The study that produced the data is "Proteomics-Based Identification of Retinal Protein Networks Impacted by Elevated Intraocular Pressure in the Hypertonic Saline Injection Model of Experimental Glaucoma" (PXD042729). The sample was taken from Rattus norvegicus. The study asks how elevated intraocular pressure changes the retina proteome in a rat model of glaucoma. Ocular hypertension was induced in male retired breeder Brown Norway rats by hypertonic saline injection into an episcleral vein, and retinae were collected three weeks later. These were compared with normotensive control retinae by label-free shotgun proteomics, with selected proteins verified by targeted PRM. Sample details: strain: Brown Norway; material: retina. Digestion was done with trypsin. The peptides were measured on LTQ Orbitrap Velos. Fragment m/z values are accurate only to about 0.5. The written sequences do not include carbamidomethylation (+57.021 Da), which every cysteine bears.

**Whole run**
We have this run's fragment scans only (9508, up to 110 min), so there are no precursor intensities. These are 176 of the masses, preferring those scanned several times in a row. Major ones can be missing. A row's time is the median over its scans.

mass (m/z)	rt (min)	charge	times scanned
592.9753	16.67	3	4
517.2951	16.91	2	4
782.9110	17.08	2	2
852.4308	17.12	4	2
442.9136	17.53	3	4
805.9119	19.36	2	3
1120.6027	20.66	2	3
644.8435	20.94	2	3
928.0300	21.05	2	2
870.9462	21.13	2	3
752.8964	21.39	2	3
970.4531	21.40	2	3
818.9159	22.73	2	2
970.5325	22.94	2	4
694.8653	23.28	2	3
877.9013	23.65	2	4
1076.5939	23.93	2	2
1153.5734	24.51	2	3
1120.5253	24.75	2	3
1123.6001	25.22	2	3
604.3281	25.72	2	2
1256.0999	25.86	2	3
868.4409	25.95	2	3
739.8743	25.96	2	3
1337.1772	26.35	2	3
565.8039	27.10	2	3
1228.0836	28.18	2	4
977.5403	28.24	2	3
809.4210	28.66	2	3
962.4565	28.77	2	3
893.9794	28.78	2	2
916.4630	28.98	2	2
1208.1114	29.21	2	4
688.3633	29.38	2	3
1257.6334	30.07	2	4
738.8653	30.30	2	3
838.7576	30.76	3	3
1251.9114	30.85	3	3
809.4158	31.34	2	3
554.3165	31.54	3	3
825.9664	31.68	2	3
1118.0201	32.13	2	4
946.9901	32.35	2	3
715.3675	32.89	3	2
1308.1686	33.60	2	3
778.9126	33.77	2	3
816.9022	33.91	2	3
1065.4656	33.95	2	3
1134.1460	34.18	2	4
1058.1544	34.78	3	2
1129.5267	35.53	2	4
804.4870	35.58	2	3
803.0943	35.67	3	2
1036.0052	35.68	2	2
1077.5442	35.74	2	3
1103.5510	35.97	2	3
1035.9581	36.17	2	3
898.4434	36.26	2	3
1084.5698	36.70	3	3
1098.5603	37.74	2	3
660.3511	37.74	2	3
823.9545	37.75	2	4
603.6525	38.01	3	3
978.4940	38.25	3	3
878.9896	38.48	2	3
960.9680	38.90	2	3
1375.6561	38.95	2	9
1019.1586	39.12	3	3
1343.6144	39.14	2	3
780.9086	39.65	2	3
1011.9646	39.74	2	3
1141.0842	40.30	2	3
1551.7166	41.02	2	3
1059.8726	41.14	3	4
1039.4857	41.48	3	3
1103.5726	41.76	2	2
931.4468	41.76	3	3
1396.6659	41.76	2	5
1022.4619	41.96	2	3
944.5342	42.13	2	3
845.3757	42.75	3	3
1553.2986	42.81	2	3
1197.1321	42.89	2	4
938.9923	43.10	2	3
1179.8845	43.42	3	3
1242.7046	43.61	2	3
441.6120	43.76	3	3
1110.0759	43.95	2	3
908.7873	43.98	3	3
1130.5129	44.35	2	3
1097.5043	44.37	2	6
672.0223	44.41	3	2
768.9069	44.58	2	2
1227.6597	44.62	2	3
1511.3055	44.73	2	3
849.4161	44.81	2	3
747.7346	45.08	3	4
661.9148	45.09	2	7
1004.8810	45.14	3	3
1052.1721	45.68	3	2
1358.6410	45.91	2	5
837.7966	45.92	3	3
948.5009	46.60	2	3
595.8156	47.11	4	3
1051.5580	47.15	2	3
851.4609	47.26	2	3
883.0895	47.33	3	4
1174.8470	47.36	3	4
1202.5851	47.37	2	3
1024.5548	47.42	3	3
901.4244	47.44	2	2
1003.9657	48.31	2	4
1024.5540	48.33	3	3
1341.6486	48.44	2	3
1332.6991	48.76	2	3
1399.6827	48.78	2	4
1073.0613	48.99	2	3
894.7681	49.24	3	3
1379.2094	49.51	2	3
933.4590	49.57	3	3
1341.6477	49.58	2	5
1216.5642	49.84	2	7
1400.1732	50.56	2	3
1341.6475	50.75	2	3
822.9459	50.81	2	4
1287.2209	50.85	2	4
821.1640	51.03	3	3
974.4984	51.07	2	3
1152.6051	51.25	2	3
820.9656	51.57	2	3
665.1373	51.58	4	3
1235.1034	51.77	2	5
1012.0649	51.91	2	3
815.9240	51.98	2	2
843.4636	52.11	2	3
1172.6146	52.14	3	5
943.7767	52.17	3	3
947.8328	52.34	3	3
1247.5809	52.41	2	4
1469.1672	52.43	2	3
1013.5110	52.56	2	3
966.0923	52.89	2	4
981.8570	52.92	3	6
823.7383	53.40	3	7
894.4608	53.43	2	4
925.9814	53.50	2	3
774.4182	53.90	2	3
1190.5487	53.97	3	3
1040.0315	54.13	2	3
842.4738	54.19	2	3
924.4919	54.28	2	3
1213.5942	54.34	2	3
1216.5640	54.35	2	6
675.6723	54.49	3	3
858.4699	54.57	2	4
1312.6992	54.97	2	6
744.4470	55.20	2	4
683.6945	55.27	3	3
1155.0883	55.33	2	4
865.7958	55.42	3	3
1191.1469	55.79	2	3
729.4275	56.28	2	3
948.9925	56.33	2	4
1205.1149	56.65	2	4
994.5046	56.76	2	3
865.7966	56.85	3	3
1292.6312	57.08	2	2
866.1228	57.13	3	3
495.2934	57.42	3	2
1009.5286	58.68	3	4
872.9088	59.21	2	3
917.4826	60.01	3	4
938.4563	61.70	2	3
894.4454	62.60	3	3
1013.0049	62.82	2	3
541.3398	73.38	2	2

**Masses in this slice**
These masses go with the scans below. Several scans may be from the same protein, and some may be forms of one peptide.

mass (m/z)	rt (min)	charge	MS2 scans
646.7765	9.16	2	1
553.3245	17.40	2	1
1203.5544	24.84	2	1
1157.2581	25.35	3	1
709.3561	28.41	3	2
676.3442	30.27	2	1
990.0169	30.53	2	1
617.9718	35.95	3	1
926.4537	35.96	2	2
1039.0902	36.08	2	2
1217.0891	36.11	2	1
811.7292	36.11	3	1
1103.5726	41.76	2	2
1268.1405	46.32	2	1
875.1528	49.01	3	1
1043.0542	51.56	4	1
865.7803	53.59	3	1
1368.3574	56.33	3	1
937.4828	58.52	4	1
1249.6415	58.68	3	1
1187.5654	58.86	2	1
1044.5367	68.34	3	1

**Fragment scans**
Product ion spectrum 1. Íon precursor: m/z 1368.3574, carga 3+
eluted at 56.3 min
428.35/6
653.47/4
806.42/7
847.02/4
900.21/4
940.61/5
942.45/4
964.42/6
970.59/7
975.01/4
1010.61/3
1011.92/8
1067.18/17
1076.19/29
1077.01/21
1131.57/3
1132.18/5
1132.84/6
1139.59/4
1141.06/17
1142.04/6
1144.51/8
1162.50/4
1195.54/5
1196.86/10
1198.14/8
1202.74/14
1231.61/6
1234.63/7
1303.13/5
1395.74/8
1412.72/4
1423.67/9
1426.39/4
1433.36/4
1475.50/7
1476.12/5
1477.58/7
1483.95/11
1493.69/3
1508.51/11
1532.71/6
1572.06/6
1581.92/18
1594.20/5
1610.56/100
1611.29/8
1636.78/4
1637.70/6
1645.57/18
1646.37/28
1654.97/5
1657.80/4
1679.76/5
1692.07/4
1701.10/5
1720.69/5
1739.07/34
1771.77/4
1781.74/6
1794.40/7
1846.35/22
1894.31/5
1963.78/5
Likeliest peptide: (+42.01)-AADISQWAGPLSLQEVDEPPQHALRVDYGGVTVDELGK [0.90]
Source protein: Phosphatidylethanolamine-binding protein 1 (Pebp1, P31044)
Ion assignments: 428.35 -> y4-H2O; 942.45 -> b9; 1067.18 -> y20-H2O^2; 1076.19 -> y20^2; 1141.06 -> y21^2; 1234.63 -> y12-H2O; 1423.67 -> y26-H2O^2; 1426.39 -> b26^2; 1476.12 -> y27^2; 1483.95 -> b27^2; 1532.71 -> y28^2; 1645.57 -> y31^2; 1846.35 -> y34^2

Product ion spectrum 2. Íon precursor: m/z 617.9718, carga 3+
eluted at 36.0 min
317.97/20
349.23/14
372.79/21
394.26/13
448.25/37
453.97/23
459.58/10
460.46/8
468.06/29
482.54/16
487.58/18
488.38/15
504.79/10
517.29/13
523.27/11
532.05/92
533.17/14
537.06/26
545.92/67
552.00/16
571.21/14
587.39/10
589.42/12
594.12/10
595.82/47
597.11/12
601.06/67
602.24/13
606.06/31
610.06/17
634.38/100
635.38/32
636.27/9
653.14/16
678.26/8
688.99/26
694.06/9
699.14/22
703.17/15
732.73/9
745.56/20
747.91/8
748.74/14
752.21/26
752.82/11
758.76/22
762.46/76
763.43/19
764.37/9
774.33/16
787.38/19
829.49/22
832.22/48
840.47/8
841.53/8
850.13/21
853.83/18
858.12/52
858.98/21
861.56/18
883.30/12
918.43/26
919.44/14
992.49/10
Likeliest peptide: HGYKDWFGVQWVSSR [0.99]
Source protein: Rod outer segment membrane protein 1 (Rom1, Q5PPM7)
Ion assignments: 349.23 -> y3; 394.26 -> b6^2; 448.25 -> y4; 545.92 -> b9^2; 601.06 -> b5 or b10-H2O^2; 610.06 -> b10^2; 634.38 -> y5; 635.38 -> y5 13C; 703.17 -> b11^2; 747.91 -> y12^2; 762.46 -> y6; 763.43 -> y6 13C; 787.38 -> b6; 829.49 -> y13^2; 858.12 -> y14^2; 861.56 -> y7; 918.43 -> y8; 919.44 -> y8 13C

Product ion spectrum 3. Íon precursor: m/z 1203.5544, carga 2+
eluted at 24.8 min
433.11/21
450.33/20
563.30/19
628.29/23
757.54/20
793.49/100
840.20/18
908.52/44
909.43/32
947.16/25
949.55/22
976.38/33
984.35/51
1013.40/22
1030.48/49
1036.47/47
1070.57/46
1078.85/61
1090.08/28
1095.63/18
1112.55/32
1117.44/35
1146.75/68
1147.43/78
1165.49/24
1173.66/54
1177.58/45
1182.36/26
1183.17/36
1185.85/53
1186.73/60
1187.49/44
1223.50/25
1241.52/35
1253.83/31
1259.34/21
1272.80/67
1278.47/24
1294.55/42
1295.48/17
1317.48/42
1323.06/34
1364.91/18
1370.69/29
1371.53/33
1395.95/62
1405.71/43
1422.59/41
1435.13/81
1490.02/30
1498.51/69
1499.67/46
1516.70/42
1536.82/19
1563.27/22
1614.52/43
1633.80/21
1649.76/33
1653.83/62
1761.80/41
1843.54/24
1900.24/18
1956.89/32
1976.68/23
Likeliest peptide: LHMDMENLQEEKDTEISSTR [0.99]
Source protein: Sarcolemmal membrane-associated protein (Slmap, P0C219)
Ion assignments: 433.11 -> y4-NH3; 450.33 -> y4; 563.30 -> y5; 628.29 -> b5; 757.54 -> b6; 793.49 -> y7; 908.52 -> y8; 909.43 -> y8 13C; 984.35 -> b8; 1013.40 -> y17^2 or b17-H2O^2; 1036.47 -> y9; 1078.85 -> y18^2; 1095.63 -> b9-NH3; 1112.55 -> b9; 1165.49 -> y10; 1223.50 -> b10-H2O; 1241.52 -> b10; 1294.55 -> y11; 1295.48 -> y11 13C; 1370.69 -> b11; 1422.59 -> y12; 1498.51 -> b12; 1499.67 -> b12 13C; 1649.76 -> y14; 1843.54 -> b15; 1956.89 -> b16

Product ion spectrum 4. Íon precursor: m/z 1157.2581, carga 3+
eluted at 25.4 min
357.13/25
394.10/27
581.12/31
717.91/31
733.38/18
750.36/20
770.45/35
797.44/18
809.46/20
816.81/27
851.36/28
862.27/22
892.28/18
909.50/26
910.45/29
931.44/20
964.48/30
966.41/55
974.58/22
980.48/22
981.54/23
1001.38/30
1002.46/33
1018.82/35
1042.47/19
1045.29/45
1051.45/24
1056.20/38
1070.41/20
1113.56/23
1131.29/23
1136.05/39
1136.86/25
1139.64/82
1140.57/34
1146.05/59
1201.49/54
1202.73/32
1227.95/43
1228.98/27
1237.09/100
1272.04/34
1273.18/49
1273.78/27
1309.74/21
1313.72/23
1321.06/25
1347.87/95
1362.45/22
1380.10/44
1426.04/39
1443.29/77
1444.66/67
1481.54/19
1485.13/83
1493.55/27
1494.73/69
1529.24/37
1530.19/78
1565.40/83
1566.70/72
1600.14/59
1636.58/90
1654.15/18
Likeliest peptide: QAAAAATQTIAASQNAAISNKNPSAQQQLVQSCK [0.90]
Source protein: Talin 2 (Tln2, D3ZA84)
Ion assignments: 357.13 -> b8^2; 394.10 -> y3; 797.44 -> b9-NH3; 862.27 -> y7 or b19-H2O^2; 910.45 -> b10-NH3; 980.48 -> b11-H2O; 981.54 -> b11-NH3; 1001.38 -> y18^2; 1051.45 -> b12-H2O; 1201.49 -> y22^2; 1237.09 -> y23^2; 1272.04 -> y24^2; 1443.29 -> y27^2; 1493.55 -> y28^2; 1529.24 -> y29^2; 1600.14 -> y31^2

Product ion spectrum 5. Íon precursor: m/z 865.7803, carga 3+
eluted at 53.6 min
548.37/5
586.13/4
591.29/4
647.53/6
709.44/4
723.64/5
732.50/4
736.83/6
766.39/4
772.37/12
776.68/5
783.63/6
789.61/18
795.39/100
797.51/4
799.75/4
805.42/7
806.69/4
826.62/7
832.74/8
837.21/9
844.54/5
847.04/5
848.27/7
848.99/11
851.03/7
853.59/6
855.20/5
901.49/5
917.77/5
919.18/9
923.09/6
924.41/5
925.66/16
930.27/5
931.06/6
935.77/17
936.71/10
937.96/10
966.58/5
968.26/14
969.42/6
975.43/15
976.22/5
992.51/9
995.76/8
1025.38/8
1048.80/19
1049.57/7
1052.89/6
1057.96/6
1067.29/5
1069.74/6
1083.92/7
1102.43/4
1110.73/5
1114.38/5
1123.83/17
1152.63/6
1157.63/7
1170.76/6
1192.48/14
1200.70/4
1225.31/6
Likeliest peptide: (-17.03)-QAVSMFVQAVEEAKKEGGTVVYGGK [0.70]; else other [0.30]
Source protein: Alpha-aminoadipic semialdehyde dehydrogenase (Aldh7a1, Q64057), if the peptide is right
Ion assignments: 772.37 -> y22^3; 837.21 -> y9; 925.66 -> y18^2; 975.43 -> y19^2; 1048.80 -> y20^2; 1157.63 -> y22^2

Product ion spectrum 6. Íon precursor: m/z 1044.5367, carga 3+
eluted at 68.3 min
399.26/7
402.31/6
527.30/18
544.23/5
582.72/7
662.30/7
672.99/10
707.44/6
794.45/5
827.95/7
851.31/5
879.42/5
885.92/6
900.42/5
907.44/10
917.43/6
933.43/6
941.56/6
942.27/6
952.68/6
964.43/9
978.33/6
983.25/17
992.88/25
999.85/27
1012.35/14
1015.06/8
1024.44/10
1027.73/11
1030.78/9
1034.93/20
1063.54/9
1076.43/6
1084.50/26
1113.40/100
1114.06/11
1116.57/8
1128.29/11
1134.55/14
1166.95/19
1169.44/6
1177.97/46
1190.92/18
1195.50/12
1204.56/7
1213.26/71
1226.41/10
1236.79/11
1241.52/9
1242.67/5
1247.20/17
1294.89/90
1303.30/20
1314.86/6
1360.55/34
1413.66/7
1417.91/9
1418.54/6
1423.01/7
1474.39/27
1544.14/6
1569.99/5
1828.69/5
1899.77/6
Likeliest peptide: ALIDMYAEGVADLDEIVLHYPYIPPGEK [0.90]
Source protein: Glutathione S-transferase alpha-3 (Gsta3, P04904)
Ion assignments: 402.31 -> y7^2; 527.30 -> y5; 544.23 -> b5; 707.44 -> b6; 827.95 -> y14^2; 879.42 -> a8; 885.92 -> y15^2; 900.42 -> y8; 907.44 -> b8; 942.27 -> y16^2; 964.43 -> b9; 983.25 -> y26^3; 999.85 -> y17^2; 1034.93 -> y18^2 or b19^2; 1063.54 -> y9 or b10; 1084.50 -> y19^2; 1113.40 -> y20^2; 1116.57 -> b20^2 or b11-H2O; 1134.55 -> b11; 1177.97 -> y21^2; 1213.26 -> y22^2; 1294.89 -> y23^2; 1303.30 -> b23^2; 1360.55 -> y24^2; 1417.91 -> y25^2; 1474.39 -> y26^2

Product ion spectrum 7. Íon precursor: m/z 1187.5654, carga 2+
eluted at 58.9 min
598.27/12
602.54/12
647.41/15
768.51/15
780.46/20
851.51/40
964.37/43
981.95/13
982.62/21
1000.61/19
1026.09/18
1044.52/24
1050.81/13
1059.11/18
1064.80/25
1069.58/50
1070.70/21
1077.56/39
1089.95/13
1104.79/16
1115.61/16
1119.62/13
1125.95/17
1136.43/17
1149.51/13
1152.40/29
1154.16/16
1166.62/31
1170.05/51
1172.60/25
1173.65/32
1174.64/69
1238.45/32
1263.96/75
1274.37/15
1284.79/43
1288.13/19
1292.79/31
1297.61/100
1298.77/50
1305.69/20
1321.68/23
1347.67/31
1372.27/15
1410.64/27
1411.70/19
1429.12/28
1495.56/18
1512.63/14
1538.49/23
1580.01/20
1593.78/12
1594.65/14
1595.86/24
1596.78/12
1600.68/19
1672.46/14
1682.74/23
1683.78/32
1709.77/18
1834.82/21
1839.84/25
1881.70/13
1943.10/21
Likeliest peptide: LCDFGVSGQLIDSMANSFVGTR [0.99]
Source protein: Dual specificity mitogen-activated protein kinase kinase 1 (Map2k1, Q01986) (or a close relative)
Ion assignments: 780.46 -> y7; 851.51 -> y8; 964.37 -> b9; 982.62 -> y9; 1069.58 -> y10; 1070.70 -> y10 13C; 1077.56 -> b10; 1172.60 -> b11-H2O; 1297.61 -> y12; 1298.77 -> y12 13C; 1305.69 -> b12; 1410.64 -> y13; 1411.70 -> y13 13C; 1594.65 -> b15; 1595.86 -> y15; 1596.78 -> y15 13C; 1682.74 -> y16; 1943.10 -> b18

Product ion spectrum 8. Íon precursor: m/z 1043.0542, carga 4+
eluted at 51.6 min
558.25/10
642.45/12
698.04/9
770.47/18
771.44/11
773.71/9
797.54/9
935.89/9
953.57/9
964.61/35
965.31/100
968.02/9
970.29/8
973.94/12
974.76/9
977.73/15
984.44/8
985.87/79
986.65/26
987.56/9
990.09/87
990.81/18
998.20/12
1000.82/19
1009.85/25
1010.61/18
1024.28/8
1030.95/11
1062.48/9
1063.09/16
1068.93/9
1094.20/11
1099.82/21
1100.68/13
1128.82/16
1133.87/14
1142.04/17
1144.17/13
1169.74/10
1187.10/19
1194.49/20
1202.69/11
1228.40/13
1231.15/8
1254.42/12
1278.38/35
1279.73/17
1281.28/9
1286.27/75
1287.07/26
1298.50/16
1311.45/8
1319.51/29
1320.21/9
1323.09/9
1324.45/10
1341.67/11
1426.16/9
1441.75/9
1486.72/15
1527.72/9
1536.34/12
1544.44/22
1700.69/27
Likeliest peptide: VLTPTQVMNRPSSISWDGLDPGKLYTLVLTDPDAPSRK at M+1 [0.60]; else other [0.40]
Source protein: Phosphatidylethanolamine-binding protein 1 (Pebp1, P31044), if the peptide is right
Ion assignments: 770.47 -> y7; 771.44 -> y7 13C; 953.57 -> b26^3; 984.44 -> b9; 985.87 -> b18^2; 1024.28 -> b28^3; 1099.82 -> y10 or b20^2; 1128.82 -> y21^2; 1133.87 -> b31^3; 1144.17 -> y31^3; 1228.40 -> b34^3; 1323.09 -> y24^2; 1341.67 -> b37^3

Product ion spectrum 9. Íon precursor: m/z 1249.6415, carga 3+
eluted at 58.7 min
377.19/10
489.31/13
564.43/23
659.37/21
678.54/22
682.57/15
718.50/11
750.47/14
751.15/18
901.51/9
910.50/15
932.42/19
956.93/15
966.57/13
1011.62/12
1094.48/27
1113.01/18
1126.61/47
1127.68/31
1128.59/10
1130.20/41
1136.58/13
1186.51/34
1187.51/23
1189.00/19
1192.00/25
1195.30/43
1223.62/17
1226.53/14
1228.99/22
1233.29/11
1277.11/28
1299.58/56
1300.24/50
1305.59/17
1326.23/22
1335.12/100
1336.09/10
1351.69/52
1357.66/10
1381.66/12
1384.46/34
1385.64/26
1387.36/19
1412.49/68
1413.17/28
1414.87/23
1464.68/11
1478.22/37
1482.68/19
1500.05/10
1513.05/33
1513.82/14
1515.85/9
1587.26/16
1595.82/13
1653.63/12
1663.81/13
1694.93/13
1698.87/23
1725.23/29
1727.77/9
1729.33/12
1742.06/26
Likeliest peptide: ALIDM(+15.99)YAEGVADLDEIVLHYPYIPPGEKEASLAK [0.90]
Source protein: Glutathione S-transferase alpha-3 (Gsta3, P04904)
Ion assignments: 489.31 -> y5; 750.47 -> y14^2; 932.42 -> y9; 956.93 -> y17^2; 1011.62 -> y10-H2O; 1126.61 -> y11; 1299.58 -> y23^2; 1335.12 -> y24^2; 1384.46 -> y25^2; 1412.49 -> y26^2; 1482.68 -> y14-NH3; 1500.05 -> y14; 1513.05 -> y28^2; 1725.23 -> y31^2

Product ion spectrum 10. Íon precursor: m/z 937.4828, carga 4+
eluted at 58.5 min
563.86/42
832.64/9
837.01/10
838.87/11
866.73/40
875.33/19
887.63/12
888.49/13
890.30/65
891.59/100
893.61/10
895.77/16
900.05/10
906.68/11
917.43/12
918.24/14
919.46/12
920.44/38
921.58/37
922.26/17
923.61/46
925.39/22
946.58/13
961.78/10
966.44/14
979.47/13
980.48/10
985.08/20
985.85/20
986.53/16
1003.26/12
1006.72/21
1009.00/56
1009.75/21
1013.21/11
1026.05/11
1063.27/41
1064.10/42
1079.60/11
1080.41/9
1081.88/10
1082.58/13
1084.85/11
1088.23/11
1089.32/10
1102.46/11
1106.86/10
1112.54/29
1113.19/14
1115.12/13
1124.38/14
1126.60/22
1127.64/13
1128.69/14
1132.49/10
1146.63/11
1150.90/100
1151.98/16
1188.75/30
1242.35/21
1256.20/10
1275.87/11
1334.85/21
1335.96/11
Likeliest peptide: ALIDM(+15.99)YAEGVADLDEIVLHYPYIPPGEKEASLAK [0.90]
Source protein: Glutathione S-transferase alpha-3 (Gsta3, P04904)
Ion assignments: 563.86 -> y11^2; 866.73 -> y23^3; 890.30 -> y24^3; 918.24 -> b17^2; 923.61 -> b8 or y25^3; 1006.72 -> y18^2; 1009.00 -> y28^3; 1063.27 -> y19^2; 1079.60 -> b10; 1080.41 -> b10 13C; 1126.60 -> y11; 1150.90 -> y31^3; 1188.75 -> y32^3; 1334.85 -> y24^2

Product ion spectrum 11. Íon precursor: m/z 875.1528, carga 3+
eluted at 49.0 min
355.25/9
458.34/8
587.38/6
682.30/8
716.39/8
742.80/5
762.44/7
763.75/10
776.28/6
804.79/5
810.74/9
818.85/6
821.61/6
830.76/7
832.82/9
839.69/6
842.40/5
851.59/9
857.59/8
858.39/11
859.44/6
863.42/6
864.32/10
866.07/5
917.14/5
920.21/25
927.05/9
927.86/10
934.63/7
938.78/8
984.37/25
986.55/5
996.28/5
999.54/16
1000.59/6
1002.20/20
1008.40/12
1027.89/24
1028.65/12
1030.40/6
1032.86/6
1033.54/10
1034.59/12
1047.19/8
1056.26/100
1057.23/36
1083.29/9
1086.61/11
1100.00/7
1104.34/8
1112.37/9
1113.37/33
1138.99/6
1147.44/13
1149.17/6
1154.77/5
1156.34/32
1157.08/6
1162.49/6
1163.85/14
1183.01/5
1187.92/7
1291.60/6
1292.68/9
Likeliest peptide: LGAASLGSNDPETQVVLINAIKDVAK [0.90]
Source protein: Talin 2 (Tln2, D3ZA84)
Ion assignments: 858.39 -> y8 or a10; 927.05 -> y17^2; 984.37 -> y18^2; 1027.89 -> y19^2; 1047.19 -> y20-H2O^2; 1056.26 -> y20^2; 1112.37 -> b12 or y21^2; 1156.34 -> y22^2

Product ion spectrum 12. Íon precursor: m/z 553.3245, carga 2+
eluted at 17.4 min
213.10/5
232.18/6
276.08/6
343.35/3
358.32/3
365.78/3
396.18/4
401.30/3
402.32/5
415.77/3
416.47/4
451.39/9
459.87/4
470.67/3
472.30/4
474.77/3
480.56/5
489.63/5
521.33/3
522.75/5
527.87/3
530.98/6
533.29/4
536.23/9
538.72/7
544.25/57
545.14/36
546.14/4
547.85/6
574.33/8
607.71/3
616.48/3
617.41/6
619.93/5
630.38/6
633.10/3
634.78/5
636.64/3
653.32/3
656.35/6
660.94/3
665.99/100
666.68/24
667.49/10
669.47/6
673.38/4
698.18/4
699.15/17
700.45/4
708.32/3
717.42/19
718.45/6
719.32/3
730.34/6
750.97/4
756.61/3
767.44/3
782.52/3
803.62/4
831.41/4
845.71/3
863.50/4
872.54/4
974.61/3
Likeliest peptide: FGALTAEKLR [0.85]; else other [0.15]
Source protein: Acyl-protein thioesterase 2 (Lypla2, Q9QYL8)
Ion assignments: 276.08 -> b3; 451.39 -> y8^2; 472.30 -> b5-H2O; 544.25 -> precursor-H2O^2; 616.48 -> y5; 717.42 -> y6; 718.45 -> y6 13C

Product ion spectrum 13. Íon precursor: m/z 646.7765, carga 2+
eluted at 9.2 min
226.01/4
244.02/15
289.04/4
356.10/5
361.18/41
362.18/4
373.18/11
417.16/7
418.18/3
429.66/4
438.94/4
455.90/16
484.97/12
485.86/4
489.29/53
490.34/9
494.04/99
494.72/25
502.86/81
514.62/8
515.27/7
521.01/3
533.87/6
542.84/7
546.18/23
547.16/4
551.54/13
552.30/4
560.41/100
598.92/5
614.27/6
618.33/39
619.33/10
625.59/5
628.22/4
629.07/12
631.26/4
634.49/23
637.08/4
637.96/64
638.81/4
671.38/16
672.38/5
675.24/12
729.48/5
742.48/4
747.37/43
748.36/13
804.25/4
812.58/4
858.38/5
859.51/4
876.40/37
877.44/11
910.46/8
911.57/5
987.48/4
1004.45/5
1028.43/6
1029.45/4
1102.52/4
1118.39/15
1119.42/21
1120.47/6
Likeliest peptide: (+42.01)-MDQEEEKGER [0.99]
Source protein: Purkinje cell protein 2 (L7), isoform CRA_b (Pcp2, A6KQ23)
Ion assignments: 289.04 -> b2; 361.18 -> y3; 362.18 -> y3 13C; 417.16 -> b3; 489.29 -> y4; 490.34 -> y4 13C; 502.86 -> y8^2; 546.18 -> b4; 547.16 -> b4 13C; 560.41 -> y9^2; 618.33 -> y5; 619.33 -> y5 13C; 637.96 -> precursor-H2O^2; 675.24 -> b5; 747.37 -> y6; 748.36 -> y6 13C; 804.25 -> b6; 858.38 -> y7-H2O; 876.40 -> y7; 877.44 -> y7 13C; 987.48 -> y8-NH3; 1004.45 -> y8; 1102.52 -> y9-NH3; 1118.39 -> b9; 1119.42 -> y9; 1120.47 -> y9 13C

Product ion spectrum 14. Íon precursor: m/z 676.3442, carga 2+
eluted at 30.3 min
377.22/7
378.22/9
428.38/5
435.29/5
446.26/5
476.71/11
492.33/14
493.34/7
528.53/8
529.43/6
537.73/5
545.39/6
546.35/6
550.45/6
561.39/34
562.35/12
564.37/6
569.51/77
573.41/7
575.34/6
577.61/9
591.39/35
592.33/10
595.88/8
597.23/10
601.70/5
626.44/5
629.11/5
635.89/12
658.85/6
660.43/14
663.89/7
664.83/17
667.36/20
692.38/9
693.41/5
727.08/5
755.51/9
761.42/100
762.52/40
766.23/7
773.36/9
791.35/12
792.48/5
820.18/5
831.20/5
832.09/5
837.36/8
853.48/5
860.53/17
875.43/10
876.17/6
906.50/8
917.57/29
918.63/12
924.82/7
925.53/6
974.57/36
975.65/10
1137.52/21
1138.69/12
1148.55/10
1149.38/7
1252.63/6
Likeliest peptide: VDYGGVTVDELGK [0.99]
Source protein: Phosphatidylethanolamine-binding protein 1 (Pebp1, P31044)
Ion assignments: 378.22 -> b3; 428.38 -> y4-H2O; 435.29 -> b4; 446.26 -> y4; 492.33 -> b5; 561.39 -> y5; 562.35 -> y5 13C; 569.51 -> y11^2; 573.41 -> b6-H2O; 591.39 -> b6; 592.33 -> b6 13C; 660.43 -> y6; 667.36 -> precursor-H2O^2; 692.38 -> b7; 693.41 -> b7 13C; 761.42 -> y7; 762.52 -> y7 13C; 773.36 -> b8-H2O; 791.35 -> b8; 792.48 -> b8 13C; 860.53 -> y8; 906.50 -> b9; 917.57 -> y9; 918.63 -> y9 13C; 974.57 -> y10; 975.65 -> y10 13C; 1137.52 -> y11; 1138.69 -> y11 13C; 1148.55 -> b11; 1149.38 -> b11 13C; 1252.63 -> y12

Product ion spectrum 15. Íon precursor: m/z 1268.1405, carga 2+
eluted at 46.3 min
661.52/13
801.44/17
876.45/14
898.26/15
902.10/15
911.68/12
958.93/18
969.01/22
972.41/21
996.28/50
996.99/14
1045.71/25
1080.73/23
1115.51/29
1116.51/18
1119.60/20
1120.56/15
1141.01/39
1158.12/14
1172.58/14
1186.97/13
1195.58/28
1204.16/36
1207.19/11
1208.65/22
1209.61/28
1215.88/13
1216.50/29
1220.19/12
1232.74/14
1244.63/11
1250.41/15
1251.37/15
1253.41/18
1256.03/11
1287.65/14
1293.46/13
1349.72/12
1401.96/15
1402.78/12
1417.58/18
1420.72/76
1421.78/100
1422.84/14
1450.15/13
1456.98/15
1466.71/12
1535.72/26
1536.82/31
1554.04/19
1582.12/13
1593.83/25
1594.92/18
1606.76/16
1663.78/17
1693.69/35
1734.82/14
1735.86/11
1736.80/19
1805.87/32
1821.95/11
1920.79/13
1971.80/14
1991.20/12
Likeliest peptide: GAGLFVGQAGAADPDKFQGMISELR [0.90]
Source protein: Collagen alpha-1(XVIII) chain (Col18a1, A0A8I6GLR1)
Ion assignments: 801.44 -> b9; 996.28 -> y19^2; 1045.71 -> y20^2; 1115.51 -> b13; 1116.51 -> b13 13C; 1195.58 -> b14-NH3; 1204.16 -> y23^2; 1208.65 -> y10; 1420.72 -> y12; 1535.72 -> y13; 1606.76 -> y14; 1734.82 -> y16; 1735.86 -> y16 13C; 1805.87 -> y17

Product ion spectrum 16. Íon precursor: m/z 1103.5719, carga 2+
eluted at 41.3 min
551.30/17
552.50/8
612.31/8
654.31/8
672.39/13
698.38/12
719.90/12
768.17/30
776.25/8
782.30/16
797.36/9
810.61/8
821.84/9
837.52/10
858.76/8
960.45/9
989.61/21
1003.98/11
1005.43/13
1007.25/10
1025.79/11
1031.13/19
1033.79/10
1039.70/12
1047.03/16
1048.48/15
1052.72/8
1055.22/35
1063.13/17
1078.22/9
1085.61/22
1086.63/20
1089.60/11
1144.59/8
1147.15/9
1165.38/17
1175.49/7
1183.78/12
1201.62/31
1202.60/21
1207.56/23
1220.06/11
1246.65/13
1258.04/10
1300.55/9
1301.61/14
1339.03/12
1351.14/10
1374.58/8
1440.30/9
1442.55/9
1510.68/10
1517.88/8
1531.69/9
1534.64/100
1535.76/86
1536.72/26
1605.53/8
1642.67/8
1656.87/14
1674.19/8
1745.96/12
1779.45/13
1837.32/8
Likeliest peptide: ISQVEDPHVGLAYVFGPYSK [0.99]
Source protein: Collagen alpha-1(XVIII) chain (Col18a1, A0A8I6GLR1)
Ion assignments: 551.30 -> y5; 654.31 -> b6-H2O; 672.39 -> b6; 698.38 -> y6; 768.17 -> y14^2; 797.36 -> y7; 960.45 -> y8; 1005.43 -> b9; 1047.03 -> y19^2; 1144.59 -> y10; 1175.49 -> b11; 1201.62 -> y11; 1202.60 -> y11 13C; 1246.65 -> b12; 1300.55 -> y12; 1534.64 -> y14; 1535.76 -> y14 13C

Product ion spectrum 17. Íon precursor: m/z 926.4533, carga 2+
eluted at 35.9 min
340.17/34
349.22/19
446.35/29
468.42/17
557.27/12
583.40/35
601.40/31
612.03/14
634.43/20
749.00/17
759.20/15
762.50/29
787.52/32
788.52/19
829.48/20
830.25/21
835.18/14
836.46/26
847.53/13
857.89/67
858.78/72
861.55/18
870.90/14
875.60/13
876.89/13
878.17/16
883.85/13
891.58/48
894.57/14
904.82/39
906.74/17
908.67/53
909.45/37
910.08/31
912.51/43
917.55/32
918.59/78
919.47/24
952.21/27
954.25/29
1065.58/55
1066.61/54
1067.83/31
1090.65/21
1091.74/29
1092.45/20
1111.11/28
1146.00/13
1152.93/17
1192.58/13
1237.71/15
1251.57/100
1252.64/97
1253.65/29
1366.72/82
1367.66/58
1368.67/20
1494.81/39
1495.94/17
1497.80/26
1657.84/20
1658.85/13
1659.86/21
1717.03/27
Same neutral mass as scan 2, at another charge and at about the same time. Recurring here: scan 2's b6, y3, y5, y6, y7, y8, y13^2 and y14^2.
Likeliest peptide: HGYKDWFGVQWVSSR [0.99]
Source protein: Rod outer segment membrane protein 1 (Rom1, Q5PPM7)
Ion assignments: 340.17 -> b3-H2O; 349.22 -> y3; 583.40 -> b5-H2O; 601.40 -> b5; 634.43 -> y5; 762.50 -> y6; 787.52 -> b6; 788.52 -> b6 13C; 829.48 -> y13^2; 857.89 -> y14^2; 861.55 -> y7; 917.55 -> precursor-H2O^2; 918.59 -> y8; 919.47 -> y8 13C; 1065.58 -> y9; 1090.65 -> b9; 1251.57 -> y10; 1252.64 -> y10 13C; 1366.72 -> y11; 1367.66 -> y11 13C; 1494.81 -> y12; 1495.94 -> y12 13C; 1657.84 -> y13; 1658.85 -> y13 13C; 1659.86 -> b14-H2O

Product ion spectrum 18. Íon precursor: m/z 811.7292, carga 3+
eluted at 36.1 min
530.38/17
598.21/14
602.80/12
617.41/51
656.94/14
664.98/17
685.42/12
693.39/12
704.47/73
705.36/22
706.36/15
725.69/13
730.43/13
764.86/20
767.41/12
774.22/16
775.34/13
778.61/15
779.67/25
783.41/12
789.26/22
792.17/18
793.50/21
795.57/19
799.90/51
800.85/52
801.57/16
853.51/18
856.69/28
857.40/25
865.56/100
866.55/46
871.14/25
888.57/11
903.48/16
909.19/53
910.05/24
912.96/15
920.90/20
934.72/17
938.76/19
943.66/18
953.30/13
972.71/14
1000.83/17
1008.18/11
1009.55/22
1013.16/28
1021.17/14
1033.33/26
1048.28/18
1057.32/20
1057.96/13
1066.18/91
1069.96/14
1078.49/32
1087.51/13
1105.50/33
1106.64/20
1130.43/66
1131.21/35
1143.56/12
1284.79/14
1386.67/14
Likeliest peptide: FLHDPDATQGFVGCALSSNIQR [0.99]
Source protein: Methanethiol oxidase (Selenbp1, Q8VIF7)
Ion assignments: 530.38 -> y4; 602.80 -> y11^2; 617.41 -> y5; 664.98 -> b12^2; 693.39 -> b13^2; 704.47 -> y6; 705.36 -> y6 13C; 799.90 -> b15-H2O^2; 865.56 -> b16^2; 888.57 -> y8; 909.19 -> b17^2; 943.66 -> b18-H2O^2; 1009.55 -> b19^2 or y19-H2O^2; 1066.18 -> b20^2; 1105.50 -> y10; 1106.64 -> y10 13C; 1130.43 -> b21^2; 1143.56 -> y21^2

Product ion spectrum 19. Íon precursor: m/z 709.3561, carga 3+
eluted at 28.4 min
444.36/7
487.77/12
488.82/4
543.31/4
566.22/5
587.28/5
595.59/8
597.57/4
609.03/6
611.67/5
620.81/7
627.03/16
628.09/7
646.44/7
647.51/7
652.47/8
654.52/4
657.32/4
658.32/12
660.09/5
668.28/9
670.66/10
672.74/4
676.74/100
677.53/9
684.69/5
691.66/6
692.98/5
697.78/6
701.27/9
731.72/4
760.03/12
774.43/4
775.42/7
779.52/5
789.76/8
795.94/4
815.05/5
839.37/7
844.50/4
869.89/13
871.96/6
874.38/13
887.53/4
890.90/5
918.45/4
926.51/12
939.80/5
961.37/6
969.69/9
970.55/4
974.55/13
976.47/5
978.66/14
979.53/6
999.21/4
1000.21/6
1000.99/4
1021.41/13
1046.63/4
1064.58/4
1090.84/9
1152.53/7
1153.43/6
Likeliest peptide: AVSERDTDFMSLQEELKK [0.99]
Source protein: Sarcolemmal membrane-associated protein (Slmap, P0C219)
Ion assignments: 487.77 -> y8^2; 543.31 -> b5; 627.03 -> y10^2; 646.44 -> y5; 658.32 -> b6; 668.28 -> b12-NH3^2 or b12-H2O^2; 676.74 -> b12^2; 774.43 -> y6; 869.89 -> b15^2; 874.38 -> b8; 887.53 -> y7; 926.51 -> b16^2; 969.69 -> y16-H2O^2; 974.55 -> y8; 978.66 -> y16^2; 1021.41 -> b9; 1152.53 -> b10; 1153.43 -> b10 13C

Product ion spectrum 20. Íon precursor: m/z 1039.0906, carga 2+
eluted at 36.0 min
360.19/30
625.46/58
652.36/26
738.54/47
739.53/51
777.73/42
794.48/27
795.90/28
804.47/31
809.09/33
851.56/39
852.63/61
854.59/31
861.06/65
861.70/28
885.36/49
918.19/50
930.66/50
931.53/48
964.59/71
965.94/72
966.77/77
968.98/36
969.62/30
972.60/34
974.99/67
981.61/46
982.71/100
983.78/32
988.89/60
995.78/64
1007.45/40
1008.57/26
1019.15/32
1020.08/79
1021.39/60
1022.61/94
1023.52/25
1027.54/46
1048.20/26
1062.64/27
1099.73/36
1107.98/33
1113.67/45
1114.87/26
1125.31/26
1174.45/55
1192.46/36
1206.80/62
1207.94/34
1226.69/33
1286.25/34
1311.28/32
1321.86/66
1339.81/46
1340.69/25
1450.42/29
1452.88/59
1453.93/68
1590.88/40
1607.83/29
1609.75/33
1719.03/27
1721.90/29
Likeliest peptide: DKLLSAQDEILLLHQAAAK [0.99]
Source protein: Sarcolemmal membrane-associated protein (Slmap, P0C219)
Ion assignments: 360.19 -> y4; 625.46 -> y6; 652.36 -> y12-H2O^2; 738.54 -> y7; 739.53 -> b7-NH3; 804.47 -> y15^2; 851.56 -> y8; 861.06 -> y16^2; 964.59 -> y9; 981.61 -> y18^2; 1113.67 -> b10; 1206.80 -> y11; 1207.94 -> y11 13C; 1226.69 -> b11; 1321.86 -> y12; 1339.81 -> b12; 1340.69 -> b12 13C; 1452.88 -> b13; 1607.83 -> y15

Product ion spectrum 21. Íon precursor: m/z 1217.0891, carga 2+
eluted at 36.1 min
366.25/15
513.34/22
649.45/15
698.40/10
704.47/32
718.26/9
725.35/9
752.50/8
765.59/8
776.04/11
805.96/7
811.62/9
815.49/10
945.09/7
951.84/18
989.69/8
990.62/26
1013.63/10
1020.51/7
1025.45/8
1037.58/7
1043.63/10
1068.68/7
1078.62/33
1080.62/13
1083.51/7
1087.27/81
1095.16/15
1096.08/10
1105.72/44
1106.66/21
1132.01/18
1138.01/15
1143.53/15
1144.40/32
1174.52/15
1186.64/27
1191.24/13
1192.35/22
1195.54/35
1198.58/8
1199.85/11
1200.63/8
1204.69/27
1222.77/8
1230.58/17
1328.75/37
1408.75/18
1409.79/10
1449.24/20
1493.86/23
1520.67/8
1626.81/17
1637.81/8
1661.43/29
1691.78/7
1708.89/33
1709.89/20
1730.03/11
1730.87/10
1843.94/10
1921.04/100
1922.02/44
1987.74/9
Likeliest peptide: FLHDPDATQGFVGCALSSNIQR [0.90]
Source protein: Methanethiol oxidase (Selenbp1, Q8VIF7)
Ion assignments: 513.34 -> b4; 704.47 -> y6; 725.35 -> b6; 1025.45 -> b9; 1087.27 -> y20^2; 1105.72 -> y10; 1106.66 -> y10 13C; 1186.64 -> y11-H2O; 1204.69 -> y11; 1328.75 -> b12; 1408.75 -> y13; 1409.79 -> y13 13C; 1637.81 -> y15; 1691.78 -> y16-NH3; 1708.89 -> y16; 1709.89 -> y16 13C; 1730.03 -> b16; 1730.87 -> b16 13C; 1921.04 -> y18; 1922.02 -> y18 13C

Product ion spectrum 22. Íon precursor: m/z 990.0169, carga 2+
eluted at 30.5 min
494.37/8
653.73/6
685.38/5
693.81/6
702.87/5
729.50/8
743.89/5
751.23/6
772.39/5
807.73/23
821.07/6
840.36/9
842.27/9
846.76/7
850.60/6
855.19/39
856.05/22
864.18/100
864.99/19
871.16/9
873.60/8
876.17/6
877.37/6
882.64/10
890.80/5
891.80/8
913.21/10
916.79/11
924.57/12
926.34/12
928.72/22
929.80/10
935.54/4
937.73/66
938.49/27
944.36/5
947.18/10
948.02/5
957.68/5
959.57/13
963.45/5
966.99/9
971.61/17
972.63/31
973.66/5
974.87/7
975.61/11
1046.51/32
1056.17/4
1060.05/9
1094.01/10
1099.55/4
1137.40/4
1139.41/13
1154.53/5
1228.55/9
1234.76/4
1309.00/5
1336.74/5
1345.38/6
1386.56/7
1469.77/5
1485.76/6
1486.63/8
Likeliest peptide: KPLEDEKCVESAVKIFS [0.99]
Source protein: Glutathione S-transferase alpha-3 (Gsta3, P04904)
Ion assignments: 494.37 -> y4; 821.07 -> y14^2; 840.36 -> b7; 855.19 -> b15-H2O^2; 864.18 -> b15^2; 926.34 -> y16^2; 937.73 -> b16^2; 1099.55 -> b9; 1139.41 -> y10; 1228.55 -> b10; 1386.56 -> b12; 1485.76 -> b13

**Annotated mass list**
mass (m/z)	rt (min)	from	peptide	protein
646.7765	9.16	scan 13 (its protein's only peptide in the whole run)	(+42.01)-MDQEEEKGER	Pcp2 (rests on one peptide)
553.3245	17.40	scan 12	FGALTAEKLR	Lypla2
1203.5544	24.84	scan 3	LHMDMENLQEEKDTEISSTR	Slmap
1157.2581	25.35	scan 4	QAAAAATQTIAASQNAAISNKNPSAQQQLVQSCK	Tln2
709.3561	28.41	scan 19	AVSERDTDFMSLQEELKK	Slmap
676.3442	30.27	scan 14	VDYGGVTVDELGK	Pebp1
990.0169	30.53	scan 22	KPLEDEKCVESAVKIFS	Gsta3
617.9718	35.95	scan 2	HGYKDWFGVQWVSSR	Rom1
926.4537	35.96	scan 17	HGYKDWFGVQWVSSR	Rom1
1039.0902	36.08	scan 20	DKLLSAQDEILLLHQAAAK	Slmap
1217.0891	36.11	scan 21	FLHDPDATQGFVGCALSSNIQR	Selenbp1
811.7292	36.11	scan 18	FLHDPDATQGFVGCALSSNIQR	Selenbp1
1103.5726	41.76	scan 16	ISQVEDPHVGLAYVFGPYSK	Col18a1
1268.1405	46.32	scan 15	GAGLFVGQAGAADPDKFQGMISELR	Col18a1
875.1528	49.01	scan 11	LGAASLGSNDPETQVVLINAIKDVAK	Tln2
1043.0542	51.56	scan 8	VLTPTQVMNRPSSISWDGLDPGKLYTLVLTDPDAPSRK at M+1 (uncertain)	Pebp1, if the peptide is right
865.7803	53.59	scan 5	(-17.03)-QAVSMFVQAVEEAKKEGGTVVYGGK (uncertain)	Aldh7a1, if the peptide is right
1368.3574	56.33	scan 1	(+42.01)-AADISQWAGPLSLQEVDEPPQHALRVDYGGVTVDELGK	Pebp1
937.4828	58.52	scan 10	ALIDM(+15.99)YAEGVADLDEIVLHYPYIPPGEKEASLAK	Gsta3
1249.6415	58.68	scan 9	ALIDM(+15.99)YAEGVADLDEIVLHYPYIPPGEKEASLAK	Gsta3
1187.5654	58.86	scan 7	LCDFGVSGQLIDSMANSFVGTR	Map2k1 (or a close relative)
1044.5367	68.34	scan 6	ALIDMYAEGVADLDEIVLHYPYIPPGEK	Gsta3

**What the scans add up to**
- Scans 1 and 14: 2 peptides of Phosphatidylethanolamine-binding protein 1 (Pebp1, P31044). These scans cover residues 2-39 of its 187 residues. Scan 8 may belong here too.
- Scans 3, 19 and 20: 3 peptides of Sarcolemmal membrane-associated protein (Slmap, P0C219). These scans cover residues 583-639 of its 858 residues.
- Scans 4 and 11: 2 peptides of Talin 2 (Tln2, D3ZA84). These scans cover residues 928-961 and 2067-2092 of its 2559 residues.
- Scans 6, 9, 10 and 22: 3 peptides of Glutathione S-transferase alpha-3 (Gsta3, P04904). These scans cover residues 90-123 and 205-221 of its 221 residues.
- Scans 15 and 16: 2 peptides of Collagen alpha-1(XVIII) chain (Col18a1, A0A8I6GLR1). These scans cover residues 513-532 and 657-681 of its 1785 residues.